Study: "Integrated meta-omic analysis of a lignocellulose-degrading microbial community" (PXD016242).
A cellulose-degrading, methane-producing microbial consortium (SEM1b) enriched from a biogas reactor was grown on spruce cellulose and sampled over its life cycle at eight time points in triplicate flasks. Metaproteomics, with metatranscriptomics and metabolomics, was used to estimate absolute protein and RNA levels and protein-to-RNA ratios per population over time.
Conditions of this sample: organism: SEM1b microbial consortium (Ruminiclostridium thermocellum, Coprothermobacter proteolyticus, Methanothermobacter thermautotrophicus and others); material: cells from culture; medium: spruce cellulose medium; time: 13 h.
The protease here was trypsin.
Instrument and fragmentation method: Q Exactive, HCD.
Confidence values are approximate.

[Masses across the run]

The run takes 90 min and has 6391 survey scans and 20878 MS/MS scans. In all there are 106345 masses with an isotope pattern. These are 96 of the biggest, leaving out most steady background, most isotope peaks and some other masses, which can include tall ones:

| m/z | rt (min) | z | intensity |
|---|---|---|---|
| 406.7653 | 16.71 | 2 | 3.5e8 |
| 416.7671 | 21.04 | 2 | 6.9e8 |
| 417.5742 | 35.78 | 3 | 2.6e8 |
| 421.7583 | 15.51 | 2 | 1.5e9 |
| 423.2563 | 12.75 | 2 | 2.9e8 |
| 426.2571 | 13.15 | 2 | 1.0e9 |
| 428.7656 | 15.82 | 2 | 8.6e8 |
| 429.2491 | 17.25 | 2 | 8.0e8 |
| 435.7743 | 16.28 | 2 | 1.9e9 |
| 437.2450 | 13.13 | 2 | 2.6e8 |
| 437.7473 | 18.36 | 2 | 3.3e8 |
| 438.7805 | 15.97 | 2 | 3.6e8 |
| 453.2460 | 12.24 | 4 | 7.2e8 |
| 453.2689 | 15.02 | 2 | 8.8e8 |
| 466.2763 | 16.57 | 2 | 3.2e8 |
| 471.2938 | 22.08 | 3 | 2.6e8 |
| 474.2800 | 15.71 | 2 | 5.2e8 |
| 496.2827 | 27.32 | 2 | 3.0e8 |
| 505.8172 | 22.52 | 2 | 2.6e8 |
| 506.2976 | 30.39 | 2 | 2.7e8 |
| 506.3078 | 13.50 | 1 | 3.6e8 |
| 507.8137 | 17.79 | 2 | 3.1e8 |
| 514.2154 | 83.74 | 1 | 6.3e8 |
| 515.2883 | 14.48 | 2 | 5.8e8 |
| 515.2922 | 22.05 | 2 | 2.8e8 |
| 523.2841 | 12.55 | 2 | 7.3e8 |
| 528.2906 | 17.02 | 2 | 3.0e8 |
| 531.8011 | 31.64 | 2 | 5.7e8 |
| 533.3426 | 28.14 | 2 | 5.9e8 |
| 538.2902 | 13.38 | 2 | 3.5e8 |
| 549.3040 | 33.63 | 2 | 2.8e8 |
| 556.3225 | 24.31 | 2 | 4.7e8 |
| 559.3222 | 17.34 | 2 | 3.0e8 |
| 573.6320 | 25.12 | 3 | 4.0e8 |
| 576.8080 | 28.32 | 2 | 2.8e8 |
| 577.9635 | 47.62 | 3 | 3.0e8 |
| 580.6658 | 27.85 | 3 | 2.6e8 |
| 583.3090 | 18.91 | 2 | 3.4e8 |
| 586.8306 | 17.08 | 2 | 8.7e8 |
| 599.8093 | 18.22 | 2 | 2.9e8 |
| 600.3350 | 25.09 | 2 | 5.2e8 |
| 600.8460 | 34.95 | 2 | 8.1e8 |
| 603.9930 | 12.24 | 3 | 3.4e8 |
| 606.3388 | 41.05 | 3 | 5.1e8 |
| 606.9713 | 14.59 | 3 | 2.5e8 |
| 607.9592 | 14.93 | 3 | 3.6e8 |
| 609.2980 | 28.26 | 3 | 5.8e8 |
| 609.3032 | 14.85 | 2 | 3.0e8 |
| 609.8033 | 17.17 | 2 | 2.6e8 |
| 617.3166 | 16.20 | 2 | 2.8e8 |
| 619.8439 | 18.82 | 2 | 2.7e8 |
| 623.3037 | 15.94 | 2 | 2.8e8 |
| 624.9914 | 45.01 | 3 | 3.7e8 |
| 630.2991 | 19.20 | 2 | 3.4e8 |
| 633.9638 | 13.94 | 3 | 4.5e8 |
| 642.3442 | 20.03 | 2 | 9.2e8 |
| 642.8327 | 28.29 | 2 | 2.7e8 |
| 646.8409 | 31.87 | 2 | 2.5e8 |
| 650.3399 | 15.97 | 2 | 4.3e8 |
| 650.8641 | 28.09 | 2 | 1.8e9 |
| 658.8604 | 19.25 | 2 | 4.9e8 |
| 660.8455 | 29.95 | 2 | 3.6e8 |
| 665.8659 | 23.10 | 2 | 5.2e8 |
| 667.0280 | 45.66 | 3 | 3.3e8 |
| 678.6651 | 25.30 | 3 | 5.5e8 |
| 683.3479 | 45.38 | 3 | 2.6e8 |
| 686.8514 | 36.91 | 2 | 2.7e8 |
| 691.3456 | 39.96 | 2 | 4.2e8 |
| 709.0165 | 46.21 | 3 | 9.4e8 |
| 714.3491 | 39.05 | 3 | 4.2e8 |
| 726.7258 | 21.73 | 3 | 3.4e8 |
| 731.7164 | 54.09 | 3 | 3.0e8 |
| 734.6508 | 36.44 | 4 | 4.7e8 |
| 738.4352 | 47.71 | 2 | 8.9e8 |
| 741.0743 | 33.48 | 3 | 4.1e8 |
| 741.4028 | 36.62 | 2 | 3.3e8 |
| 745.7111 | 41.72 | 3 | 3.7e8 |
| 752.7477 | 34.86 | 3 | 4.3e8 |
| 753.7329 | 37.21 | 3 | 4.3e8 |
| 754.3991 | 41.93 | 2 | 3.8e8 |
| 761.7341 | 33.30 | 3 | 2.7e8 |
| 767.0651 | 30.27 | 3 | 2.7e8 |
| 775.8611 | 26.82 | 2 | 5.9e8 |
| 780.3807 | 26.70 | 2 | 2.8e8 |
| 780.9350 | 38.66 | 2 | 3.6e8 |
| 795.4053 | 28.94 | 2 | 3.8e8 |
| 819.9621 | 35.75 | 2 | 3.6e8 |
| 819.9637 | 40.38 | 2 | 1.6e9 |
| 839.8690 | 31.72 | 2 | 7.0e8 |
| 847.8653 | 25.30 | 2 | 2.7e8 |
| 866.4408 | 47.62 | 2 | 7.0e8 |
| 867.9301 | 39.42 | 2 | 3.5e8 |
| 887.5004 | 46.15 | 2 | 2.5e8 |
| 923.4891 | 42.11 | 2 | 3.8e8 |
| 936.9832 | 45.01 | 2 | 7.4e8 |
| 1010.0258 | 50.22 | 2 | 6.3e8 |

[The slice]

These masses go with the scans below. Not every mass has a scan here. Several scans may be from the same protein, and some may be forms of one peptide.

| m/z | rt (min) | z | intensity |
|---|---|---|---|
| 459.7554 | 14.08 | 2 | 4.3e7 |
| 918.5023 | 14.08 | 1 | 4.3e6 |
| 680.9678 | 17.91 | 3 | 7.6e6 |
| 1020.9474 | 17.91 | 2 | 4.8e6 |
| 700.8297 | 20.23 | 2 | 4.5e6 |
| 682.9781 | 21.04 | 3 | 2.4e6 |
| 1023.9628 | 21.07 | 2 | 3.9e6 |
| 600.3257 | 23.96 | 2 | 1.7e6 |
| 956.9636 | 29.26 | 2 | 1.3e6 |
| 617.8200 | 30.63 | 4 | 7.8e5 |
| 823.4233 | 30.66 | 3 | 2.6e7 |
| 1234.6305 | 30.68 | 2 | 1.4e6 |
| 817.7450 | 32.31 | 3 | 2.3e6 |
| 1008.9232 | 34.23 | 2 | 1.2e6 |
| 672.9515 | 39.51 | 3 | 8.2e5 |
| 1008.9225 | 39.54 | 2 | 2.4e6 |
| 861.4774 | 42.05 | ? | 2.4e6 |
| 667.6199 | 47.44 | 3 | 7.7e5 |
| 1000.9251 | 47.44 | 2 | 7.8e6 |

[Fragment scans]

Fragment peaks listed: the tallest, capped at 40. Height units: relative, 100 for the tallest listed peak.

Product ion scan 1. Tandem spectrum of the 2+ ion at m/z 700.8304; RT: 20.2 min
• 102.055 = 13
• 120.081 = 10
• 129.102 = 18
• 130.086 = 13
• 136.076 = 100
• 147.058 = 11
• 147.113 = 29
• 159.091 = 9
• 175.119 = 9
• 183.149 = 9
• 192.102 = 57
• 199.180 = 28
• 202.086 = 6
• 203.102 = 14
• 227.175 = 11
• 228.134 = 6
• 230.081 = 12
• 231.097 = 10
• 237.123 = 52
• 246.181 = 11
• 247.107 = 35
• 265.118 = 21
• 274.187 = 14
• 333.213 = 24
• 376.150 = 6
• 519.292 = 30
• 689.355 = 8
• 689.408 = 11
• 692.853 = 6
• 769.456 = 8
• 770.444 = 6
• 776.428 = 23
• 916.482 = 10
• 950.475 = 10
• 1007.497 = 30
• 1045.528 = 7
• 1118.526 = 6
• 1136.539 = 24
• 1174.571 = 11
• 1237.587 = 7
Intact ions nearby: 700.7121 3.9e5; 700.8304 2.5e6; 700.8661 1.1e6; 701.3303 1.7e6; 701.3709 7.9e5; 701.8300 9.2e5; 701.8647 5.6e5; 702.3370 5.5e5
Likeliest peptide: YTEGC[+71.0371]SGIWSVK (fairly confident, 90%)
Fragment assignments:
  136.076 immonium Y
  237.123 a2
  247.107 b2-18
  519.292 y4
  1007.497 y9
  147.113 y1
  1136.539 y10
  333.213 y3
  776.428 y7
  265.118 b2
  129.102 y1-18
  203.102 internal TE-28
  102.055 immonium E
  130.086 y1-17
  246.181 y2
  231.097 internal TE
  950.475 y8
  159.091 immonium W
  1237.587 y11
  376.150 b3-18
  1118.526 y10-18

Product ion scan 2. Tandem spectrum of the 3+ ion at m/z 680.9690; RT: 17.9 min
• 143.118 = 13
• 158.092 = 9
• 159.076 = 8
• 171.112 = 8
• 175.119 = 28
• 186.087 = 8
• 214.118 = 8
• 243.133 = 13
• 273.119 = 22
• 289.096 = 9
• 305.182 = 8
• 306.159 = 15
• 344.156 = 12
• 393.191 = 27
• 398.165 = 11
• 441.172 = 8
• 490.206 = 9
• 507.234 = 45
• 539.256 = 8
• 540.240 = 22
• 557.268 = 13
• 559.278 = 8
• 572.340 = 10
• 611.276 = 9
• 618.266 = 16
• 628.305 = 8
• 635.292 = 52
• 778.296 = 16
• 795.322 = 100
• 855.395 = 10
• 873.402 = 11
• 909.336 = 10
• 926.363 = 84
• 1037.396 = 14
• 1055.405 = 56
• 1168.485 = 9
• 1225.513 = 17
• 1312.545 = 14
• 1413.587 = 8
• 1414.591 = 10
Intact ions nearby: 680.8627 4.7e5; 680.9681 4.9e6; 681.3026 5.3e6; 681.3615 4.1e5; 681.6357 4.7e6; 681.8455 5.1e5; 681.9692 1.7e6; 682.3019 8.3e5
Likeliest peptide: ASNAGGVATSGLEMC[+57.0215]QNSMR (confident, 99%)
Fragment assignments:
  795.322 y6
  926.363 y7
  1055.405 y8
  635.292 y5
  507.234 y4
  175.119 y1
  393.191 y3
  273.119 b3
  540.240 b7-17
  1225.513 y10
  778.296 y6-17
  618.266 y5-17
  306.159 y2
  1312.545 y11
  1037.396 y8-18
  243.133 internal LE
  557.268 b7
  143.118 internal VA-28
  344.156 b4
  398.165 y6^2+
  873.402 b11
  855.395 b11-18
  1414.591 y12 isotope
  909.336 y7-17
  611.276 b8-17
  1168.485 y9
  158.092 y1-17
  289.096 internal C[+57.0215]Q
  490.206 y4-17
  171.112 internal VA
  159.076 b2
  628.305 b8
  441.172 b6-17
  214.118 internal GGV
  539.256 b7-18
  186.087 internal NA
  1413.587 y12

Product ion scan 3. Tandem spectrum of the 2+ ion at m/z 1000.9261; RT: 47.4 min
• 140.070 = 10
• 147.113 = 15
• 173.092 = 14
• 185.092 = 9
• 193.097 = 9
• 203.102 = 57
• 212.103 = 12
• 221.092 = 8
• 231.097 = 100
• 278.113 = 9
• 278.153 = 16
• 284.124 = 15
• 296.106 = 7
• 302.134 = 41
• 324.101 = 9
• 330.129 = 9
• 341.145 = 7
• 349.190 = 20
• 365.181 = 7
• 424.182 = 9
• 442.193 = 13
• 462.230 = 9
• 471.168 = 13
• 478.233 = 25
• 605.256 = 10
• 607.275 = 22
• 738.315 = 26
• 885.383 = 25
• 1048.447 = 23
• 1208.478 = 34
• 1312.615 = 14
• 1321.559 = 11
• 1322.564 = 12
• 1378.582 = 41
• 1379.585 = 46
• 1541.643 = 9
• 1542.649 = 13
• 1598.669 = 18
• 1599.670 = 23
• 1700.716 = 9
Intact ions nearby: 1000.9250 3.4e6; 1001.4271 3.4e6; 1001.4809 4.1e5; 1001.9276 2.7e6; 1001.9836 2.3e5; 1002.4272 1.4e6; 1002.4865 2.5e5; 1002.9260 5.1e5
Likeliest peptide: TEATGYGLC[+57.0215]YFMEEAMK (confident, 99%)
Fragment assignments:
  231.097 b2
  203.102 a2
  1379.585 y11 isotope
  1378.582 y11
  302.134 b3
  1208.478 y9
  738.315 y6
  885.383 y7
  478.233 y4
  1599.670 y13 isotope
  1048.447 y8
  607.275 y5
  349.190 y3
  1598.669 y13
  278.153 y2
  284.124 b3-18
  147.113 y1
  173.092 internal AT
  442.193 b5-18
  1542.649 y12 isotope
  471.168 internal C[+57.0215]YF
  1322.564 y10 isotope
  1321.559 y10
  605.256 b6-18
  1541.643 y12
  278.113 internal GYG
  193.097 internal GY-28
  330.129 internal EEA
  324.101 internal C[+57.0215]Y
  221.092 internal GY
  296.106 internal C[+57.0215]Y-28

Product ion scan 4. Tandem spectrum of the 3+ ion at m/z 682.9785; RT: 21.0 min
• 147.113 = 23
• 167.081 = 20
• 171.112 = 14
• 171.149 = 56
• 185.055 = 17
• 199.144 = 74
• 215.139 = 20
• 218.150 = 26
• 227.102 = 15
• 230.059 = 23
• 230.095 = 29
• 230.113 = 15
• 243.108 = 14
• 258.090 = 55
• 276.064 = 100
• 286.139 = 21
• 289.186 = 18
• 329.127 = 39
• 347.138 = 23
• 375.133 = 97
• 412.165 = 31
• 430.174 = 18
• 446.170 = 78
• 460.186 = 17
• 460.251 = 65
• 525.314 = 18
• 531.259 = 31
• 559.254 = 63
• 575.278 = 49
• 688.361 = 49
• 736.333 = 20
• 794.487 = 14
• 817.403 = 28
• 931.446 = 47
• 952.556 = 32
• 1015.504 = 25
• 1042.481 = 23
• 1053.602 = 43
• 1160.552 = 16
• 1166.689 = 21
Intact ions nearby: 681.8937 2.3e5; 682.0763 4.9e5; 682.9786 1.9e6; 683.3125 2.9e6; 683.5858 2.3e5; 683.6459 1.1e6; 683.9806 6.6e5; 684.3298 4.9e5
Likeliest peptide: C[+57.0215]DVALPC[+57.0215]ATQNELDGNAAK (confident, 99%)
Fragment assignments:
  276.064 b2
  375.133 b3
  446.170 b4
  460.251 y5
  559.254 b5
  258.090 internal PC[+57.0215]
  688.361 y7
  575.278 y6
  931.446 y9
  329.127 internal PC[+57.0215]A
  531.259 a5
  230.095 internal PC[+57.0215]-28
  817.403 y8
  218.150 y2
  347.138 a3
  1042.481 y10-17
  147.113 y1
  286.139 internal DVA
  736.333 y14-17^2+
  430.174 internal PC[+57.0215]AT
  289.186 y3
  1160.552 y11
  230.113 internal TQ
  243.108 internal QN
  171.112 internal VA
Looks chimeric with: VVITGTGVIHALGK [z=2] - b2 199.144, y5 525.314, y8 794.487, y10 952.556, y11 1053.602, y12 1166.689

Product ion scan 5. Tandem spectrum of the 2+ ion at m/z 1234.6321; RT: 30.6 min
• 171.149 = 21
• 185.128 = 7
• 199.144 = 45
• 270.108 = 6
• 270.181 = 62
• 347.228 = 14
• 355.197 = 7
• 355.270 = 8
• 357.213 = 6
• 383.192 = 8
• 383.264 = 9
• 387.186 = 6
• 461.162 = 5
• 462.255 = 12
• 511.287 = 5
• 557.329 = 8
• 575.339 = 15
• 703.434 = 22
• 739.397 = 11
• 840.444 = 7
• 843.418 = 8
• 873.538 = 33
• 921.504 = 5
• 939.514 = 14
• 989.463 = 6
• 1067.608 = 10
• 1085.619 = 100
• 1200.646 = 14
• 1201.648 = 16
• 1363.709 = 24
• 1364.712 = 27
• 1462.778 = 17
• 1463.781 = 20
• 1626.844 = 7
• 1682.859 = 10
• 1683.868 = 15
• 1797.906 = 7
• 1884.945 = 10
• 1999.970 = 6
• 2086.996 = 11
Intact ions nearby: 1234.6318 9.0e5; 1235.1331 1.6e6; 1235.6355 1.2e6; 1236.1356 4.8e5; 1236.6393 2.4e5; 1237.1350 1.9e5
Likeliest peptide: VVALSDSNGYVYDPDGIKLDTVK (confident, 99%)
Fragment assignments:
  1085.619 y10
  270.181 b3
  199.144 b2
  873.538 y8
  1364.712 y12 isotope
  1363.709 y12
  703.434 y6
  171.149 a2
  1463.781 y13 isotope
  1462.778 y13
  1201.648 y11 isotope
  1683.868 y15 isotope
  575.339 y5
  1200.646 y11
  347.228 y3
  462.255 y4
  1067.608 y10-18
  1682.859 y15
  383.264 b4
  557.329 y5-18
  383.192 internal PDGI
  355.270 a4
  843.418 b9
  185.128 internal AL
  270.108 internal PDG
  989.463 b10-17
  387.186 internal ALSD
  357.213 internal KLD
  511.287 internal PDGIK

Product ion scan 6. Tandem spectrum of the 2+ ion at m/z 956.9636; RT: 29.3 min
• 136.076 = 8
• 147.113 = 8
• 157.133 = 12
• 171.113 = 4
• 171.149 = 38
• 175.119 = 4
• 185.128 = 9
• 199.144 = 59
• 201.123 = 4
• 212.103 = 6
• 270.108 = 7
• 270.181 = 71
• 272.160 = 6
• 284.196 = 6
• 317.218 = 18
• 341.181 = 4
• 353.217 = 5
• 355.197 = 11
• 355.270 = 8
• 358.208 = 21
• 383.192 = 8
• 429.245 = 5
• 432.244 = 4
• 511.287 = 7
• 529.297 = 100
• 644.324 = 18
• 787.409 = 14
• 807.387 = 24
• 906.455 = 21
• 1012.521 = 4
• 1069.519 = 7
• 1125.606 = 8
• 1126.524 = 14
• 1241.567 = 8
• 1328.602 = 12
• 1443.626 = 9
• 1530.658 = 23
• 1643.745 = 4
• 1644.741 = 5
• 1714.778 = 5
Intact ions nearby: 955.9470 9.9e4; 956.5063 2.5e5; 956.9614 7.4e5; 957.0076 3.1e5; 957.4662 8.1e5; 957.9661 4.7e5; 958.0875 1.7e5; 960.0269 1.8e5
Likeliest peptide: VVALSDSN[+0.9840]GYVYDPDGIK (confident, 99%)
Fragment assignments:
  529.297 y5
  270.181 b3
  199.144 b2
  171.149 a2
  807.387 y7
  1530.658 y14
  906.455 y8
  317.218 y3
  644.324 y6
  157.133 internal AL-28
  1328.602 y12
  185.128 internal AL
  1443.626 y13
  1241.567 y11
  136.076 immonium Y
  147.113 y1
  383.192 internal PDGI
  270.108 internal PDG
  1069.519 y9
  511.287 y5-18
  272.160 internal ALS
  284.196 internal VAL
  1714.778 y16
  1644.741 y15 isotope
  201.123 internal LS
  432.244 y4
  171.113 internal VA
  1643.745 y15

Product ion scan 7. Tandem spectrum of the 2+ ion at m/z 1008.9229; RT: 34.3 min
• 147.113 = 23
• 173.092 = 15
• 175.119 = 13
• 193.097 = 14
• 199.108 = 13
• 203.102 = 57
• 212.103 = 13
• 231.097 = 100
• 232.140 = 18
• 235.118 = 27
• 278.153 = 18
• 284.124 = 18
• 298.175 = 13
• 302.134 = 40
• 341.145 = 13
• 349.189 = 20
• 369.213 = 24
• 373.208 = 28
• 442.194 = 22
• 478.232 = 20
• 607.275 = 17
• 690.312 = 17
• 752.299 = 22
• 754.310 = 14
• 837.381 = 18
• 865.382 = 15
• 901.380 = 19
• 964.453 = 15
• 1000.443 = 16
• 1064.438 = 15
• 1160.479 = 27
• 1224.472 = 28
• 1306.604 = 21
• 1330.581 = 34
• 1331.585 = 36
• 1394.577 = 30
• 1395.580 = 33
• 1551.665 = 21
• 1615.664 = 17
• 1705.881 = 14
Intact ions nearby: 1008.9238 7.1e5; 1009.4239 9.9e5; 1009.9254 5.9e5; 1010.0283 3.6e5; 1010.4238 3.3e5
Relative to scan 3, the neutral mass is about 15.99 Da heavier. Shared peaks include scan 3's b2, b3, y1, y2, y3, y4 and y5. Moved by the same mass: that scan's y6 to 754.310, y7 to 901.380, y8 to 1064.438, y9 to 1224.472, y11 to 1394.577.
Likeliest peptide: TEATGYGLC[+57.0215]YFM[+15.9949]EEAMK (confident, 99%)
Fragment assignments:
  231.097 b2
  203.102 a2
  302.134 b3
  1331.585 y11-64 isotope
  1330.581 y11-64
  1395.580 y11 isotope
  1394.577 y11
  1224.472 y9
  1160.479 y9-64
  147.113 y1
  442.194 b5-18
  349.189 y3
  478.232 y4
  901.380 y7
  284.124 b3-18
  278.153 y2
  837.381 y7-64
  690.312 y6-64
  607.275 y5
  1000.443 y8-64
  1064.438 y8
  173.092 internal AT
  754.310 y6

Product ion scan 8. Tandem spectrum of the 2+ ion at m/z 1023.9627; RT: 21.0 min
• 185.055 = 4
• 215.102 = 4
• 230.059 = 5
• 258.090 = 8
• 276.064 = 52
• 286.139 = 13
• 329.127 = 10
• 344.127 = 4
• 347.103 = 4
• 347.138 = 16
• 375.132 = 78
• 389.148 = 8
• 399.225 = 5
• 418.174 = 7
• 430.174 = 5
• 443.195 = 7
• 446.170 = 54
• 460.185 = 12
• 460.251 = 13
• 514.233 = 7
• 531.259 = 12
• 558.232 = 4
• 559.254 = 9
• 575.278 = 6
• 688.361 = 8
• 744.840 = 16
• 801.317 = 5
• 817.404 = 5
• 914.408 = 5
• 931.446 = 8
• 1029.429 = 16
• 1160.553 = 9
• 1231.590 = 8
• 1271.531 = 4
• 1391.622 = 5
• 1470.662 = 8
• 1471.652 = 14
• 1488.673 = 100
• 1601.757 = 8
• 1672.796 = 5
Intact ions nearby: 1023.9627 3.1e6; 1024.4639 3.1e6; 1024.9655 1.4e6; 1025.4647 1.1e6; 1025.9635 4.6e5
The same neutral mass as scan 4, at another charge and at about the same time. Recurring here: that scan's b4, b5, y5, y6, y7, y8, y9 and y11.
Likeliest peptide: C[+57.0215]DVALPC[+57.0215]ATQNELDGNAAK (confident, 99%)
Fragment assignments:
  1488.673 y14
  375.132 b3
  446.170 b4
  276.064 b2
  744.840 y14^2+
  347.138 a3
  1471.652 y14-17
  286.139 internal DVA
  460.251 y5
  531.259 a5
  329.127 internal PC[+57.0215]A
  1160.553 y11
  559.254 b5
  931.446 y9
  1601.757 y15
  1231.590 y12
  258.090 internal PC[+57.0215]
  1470.662 y14-18
  688.361 y7
  418.174 a4
  575.278 y6
  1391.622 y13
  817.404 y8
  430.174 internal PC[+57.0215]AT
  1672.796 y16
  399.225 internal DVAL
  558.232 internal PC[+57.0215]ATQ
  215.102 internal DV

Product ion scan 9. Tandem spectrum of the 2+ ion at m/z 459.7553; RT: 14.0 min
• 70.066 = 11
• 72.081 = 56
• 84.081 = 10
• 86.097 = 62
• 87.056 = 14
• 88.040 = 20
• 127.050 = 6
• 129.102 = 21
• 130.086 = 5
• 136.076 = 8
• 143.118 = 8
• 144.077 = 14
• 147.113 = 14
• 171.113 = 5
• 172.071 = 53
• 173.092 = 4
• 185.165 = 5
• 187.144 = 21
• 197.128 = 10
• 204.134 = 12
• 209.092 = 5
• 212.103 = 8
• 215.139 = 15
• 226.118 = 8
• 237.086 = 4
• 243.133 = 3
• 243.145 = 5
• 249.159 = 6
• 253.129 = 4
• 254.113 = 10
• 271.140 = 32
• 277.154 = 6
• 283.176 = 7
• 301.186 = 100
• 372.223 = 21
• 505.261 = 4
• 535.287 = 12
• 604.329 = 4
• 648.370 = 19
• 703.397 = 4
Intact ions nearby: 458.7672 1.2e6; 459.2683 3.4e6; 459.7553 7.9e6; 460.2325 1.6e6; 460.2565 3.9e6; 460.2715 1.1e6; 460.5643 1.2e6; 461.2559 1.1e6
Likeliest peptide: NGVLYAPGK (confident, 99%)
Fragment assignments:
  301.186 y3
  86.097 immonium L/I
  72.081 immonium V
  172.071 b2
  271.140 b3
  372.223 y4
  129.102 y1-18
  648.370 y6
  147.113 y1
  87.056 a1
  144.077 a2
  535.287 y5
  204.134 y2
  70.066 immonium P
  254.113 b3-17
  84.081 immonium K-17
  136.076 immonium Y
  226.118 internal APG
  283.176 y3-18
  249.159 internal LY-28
  277.154 internal LY
  130.086 y1-17
  243.145 a3
  253.129 b3-18

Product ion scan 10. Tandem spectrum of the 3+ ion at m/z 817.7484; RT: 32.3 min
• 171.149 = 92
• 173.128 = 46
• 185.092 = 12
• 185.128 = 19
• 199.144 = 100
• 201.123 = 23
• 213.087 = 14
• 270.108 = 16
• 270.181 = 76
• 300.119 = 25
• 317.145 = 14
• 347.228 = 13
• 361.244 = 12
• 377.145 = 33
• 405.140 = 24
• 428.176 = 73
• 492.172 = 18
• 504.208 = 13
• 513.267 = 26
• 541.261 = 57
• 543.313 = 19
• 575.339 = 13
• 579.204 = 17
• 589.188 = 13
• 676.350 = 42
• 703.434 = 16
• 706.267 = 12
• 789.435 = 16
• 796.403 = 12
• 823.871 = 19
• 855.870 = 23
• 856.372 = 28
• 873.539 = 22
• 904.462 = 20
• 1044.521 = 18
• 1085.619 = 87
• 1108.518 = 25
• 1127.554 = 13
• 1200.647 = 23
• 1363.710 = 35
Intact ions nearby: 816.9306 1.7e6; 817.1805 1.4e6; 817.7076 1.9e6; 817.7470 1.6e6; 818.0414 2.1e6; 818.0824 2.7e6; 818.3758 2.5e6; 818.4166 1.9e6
Likeliest peptide: VVALSDSN[-17.0265]GYVYDPDGIKLDTVK (doubtful, 35%); or none of these (leaning, 65%)
Fragment assignments:
  199.144 b2
  171.149 a2
  1085.619 y10
  270.181 b3
  173.128 internal LS-28
  1363.710 y12
  405.140 internal SN[-17.0265]GY
  201.123 internal LS
  1200.647 y11
  873.539 y8
  185.128 internal AL
  543.313 y10^2+
  270.108 internal PDG
  703.434 y6
  213.087 internal DP
  575.339 y5
  347.228 y3
  185.092 internal DP-28

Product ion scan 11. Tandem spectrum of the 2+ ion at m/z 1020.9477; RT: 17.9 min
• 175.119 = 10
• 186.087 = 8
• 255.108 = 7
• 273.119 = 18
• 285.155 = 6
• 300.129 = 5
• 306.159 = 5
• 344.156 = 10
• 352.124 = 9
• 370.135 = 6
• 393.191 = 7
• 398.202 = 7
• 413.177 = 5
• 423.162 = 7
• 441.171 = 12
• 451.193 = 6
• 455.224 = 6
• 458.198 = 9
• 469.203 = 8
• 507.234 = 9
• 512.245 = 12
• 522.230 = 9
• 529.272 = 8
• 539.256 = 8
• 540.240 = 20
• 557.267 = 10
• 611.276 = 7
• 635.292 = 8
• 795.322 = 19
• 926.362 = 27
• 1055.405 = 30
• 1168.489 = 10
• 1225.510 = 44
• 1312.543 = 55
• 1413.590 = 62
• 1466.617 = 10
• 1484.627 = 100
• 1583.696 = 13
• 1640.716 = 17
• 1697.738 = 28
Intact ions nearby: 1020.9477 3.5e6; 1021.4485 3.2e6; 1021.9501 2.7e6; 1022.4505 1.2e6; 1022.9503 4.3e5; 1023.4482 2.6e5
Same neutral mass as scan 2, in a different charge state and at about the same time. Shared peaks include that scan's y5, y6, y7, y8, y9, y10, y11 and y12.
Likeliest peptide: ASNAGGVATSGLEMC[+57.0215]QNSMR (confident, 99%)
Fragment assignments:
  1484.627 y13
  1413.590 y12
  1312.543 y11
  1225.510 y10
  1055.405 y8
  1697.738 y16
  926.362 y7
  540.240 b7-17
  795.322 y6
  273.119 b3
  1640.716 y15
  1583.696 y14
  441.171 b6-17
  1466.617 y13-18
  1168.489 y9
  175.119 y1
  557.267 b7
  344.156 b4
  507.234 y4
  458.198 b6
  635.292 y5
  539.256 b7-18
  529.272 a7
  186.087 internal NA
  393.191 y3
  255.108 b3-18
  611.276 b8-17
  285.155 internal AGGV
  300.129 internal NAGG
  306.159 y2

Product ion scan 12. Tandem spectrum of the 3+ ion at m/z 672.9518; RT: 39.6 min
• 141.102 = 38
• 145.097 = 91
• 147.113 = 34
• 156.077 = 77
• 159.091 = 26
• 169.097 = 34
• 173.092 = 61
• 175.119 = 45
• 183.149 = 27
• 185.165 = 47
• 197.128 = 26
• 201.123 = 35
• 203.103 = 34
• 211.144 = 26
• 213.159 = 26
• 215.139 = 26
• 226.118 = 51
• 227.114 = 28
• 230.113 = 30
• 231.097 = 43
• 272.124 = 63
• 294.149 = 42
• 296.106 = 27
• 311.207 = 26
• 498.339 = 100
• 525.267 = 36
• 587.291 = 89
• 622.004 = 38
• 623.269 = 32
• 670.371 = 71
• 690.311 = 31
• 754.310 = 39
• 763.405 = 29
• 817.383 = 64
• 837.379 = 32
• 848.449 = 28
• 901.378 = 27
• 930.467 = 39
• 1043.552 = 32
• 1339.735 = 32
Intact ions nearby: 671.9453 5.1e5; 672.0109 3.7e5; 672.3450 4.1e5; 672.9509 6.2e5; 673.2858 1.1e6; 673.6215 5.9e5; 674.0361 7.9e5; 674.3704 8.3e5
Same neutral mass as scan 7, in a different charge state, but 5 min later. A modification may sit on another residue here, which would move the fragments between the two sites. Recurring here: that scan's b2, y1, y6 and y7.
Likeliest peptide: TEATGYGLC[+57.0215]YFMEEAM[+15.9949]K (fairly confident, 90%)
Fragment assignments:
  231.097 b2
  294.149 y2
  754.310 y6
  203.103 a2
  147.113 y1
  837.379 y7-64
  623.269 b6
  690.311 y6-64
  901.378 y7

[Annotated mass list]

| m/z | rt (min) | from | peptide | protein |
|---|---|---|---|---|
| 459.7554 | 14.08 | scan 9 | NGVLYAPGK | Glutamate dehydrogenase (A3DCD3) |
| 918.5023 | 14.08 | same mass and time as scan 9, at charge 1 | NGVLYAPGK | Glutamate dehydrogenase (A3DCD3) |
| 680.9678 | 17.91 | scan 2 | ASNAGGVATSGLEMC[+57.0215]QNSMR | Glutamate dehydrogenase (A3DCD3) |
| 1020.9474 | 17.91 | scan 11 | ASNAGGVATSGLEMC[+57.0215]QNSMR | Glutamate dehydrogenase (A3DCD3) |
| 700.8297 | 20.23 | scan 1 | YTEGC[+71.0371]SGIWSVK | Glutamate dehydrogenase (A3DCD3) |
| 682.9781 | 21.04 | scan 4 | C[+57.0215]DVALPC[+57.0215]ATQNELDGNAAK | Glutamate dehydrogenase (A3DCD3) |
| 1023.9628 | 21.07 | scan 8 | C[+57.0215]DVALPC[+57.0215]ATQNELDGNAAK | Glutamate dehydrogenase (A3DCD3) |
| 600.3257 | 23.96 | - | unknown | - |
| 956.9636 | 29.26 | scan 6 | VVALSDSN[+0.9840]GYVYDPDGIK | Glutamate dehydrogenase (A3DCD3) |
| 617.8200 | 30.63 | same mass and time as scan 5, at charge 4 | VVALSDSNGYVYDPDGIKLDTVK | Glutamate dehydrogenase (A3DCD3) |
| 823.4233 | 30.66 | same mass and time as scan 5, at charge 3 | VVALSDSNGYVYDPDGIKLDTVK | Glutamate dehydrogenase (A3DCD3) |
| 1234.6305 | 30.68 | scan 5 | VVALSDSNGYVYDPDGIKLDTVK | Glutamate dehydrogenase (A3DCD3) |
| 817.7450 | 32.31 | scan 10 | VVALSDSN[-17.0265]GYVYDPDGIKLDTVK (only a guess) | Glutamate dehydrogenase (A3DCD3), if the peptide is right |
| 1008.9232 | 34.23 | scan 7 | TEATGYGLC[+57.0215]YFM[+15.9949]EEAMK | Glutamate dehydrogenase (A3DCD3) |
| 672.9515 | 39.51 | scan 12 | TEATGYGLC[+57.0215]YFMEEAM[+15.9949]K | Glutamate dehydrogenase (A3DCD3) |
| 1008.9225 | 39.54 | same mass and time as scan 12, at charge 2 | TEATGYGLC[+57.0215]YFMEEAM[+15.9949]K | Glutamate dehydrogenase (A3DCD3) |
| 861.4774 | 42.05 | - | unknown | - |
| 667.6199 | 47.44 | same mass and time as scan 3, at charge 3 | TEATGYGLC[+57.0215]YFMEEAMK | Glutamate dehydrogenase (A3DCD3) |
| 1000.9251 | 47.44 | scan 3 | TEATGYGLC[+57.0215]YFMEEAMK | Glutamate dehydrogenase (A3DCD3) |

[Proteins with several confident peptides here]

- Scans 1, 2, 3, 4, 5, 6, 7, 8, 9, 11 and 12: 7 peptides of Glutamate dehydrogenase (Cthe_0374, A3DCD3, Acetivibrio thermocellus). These scans cover residues 205-221, 256-278, 300-330 and 359-387 of its 444 residues. Scan 10 may belong here too.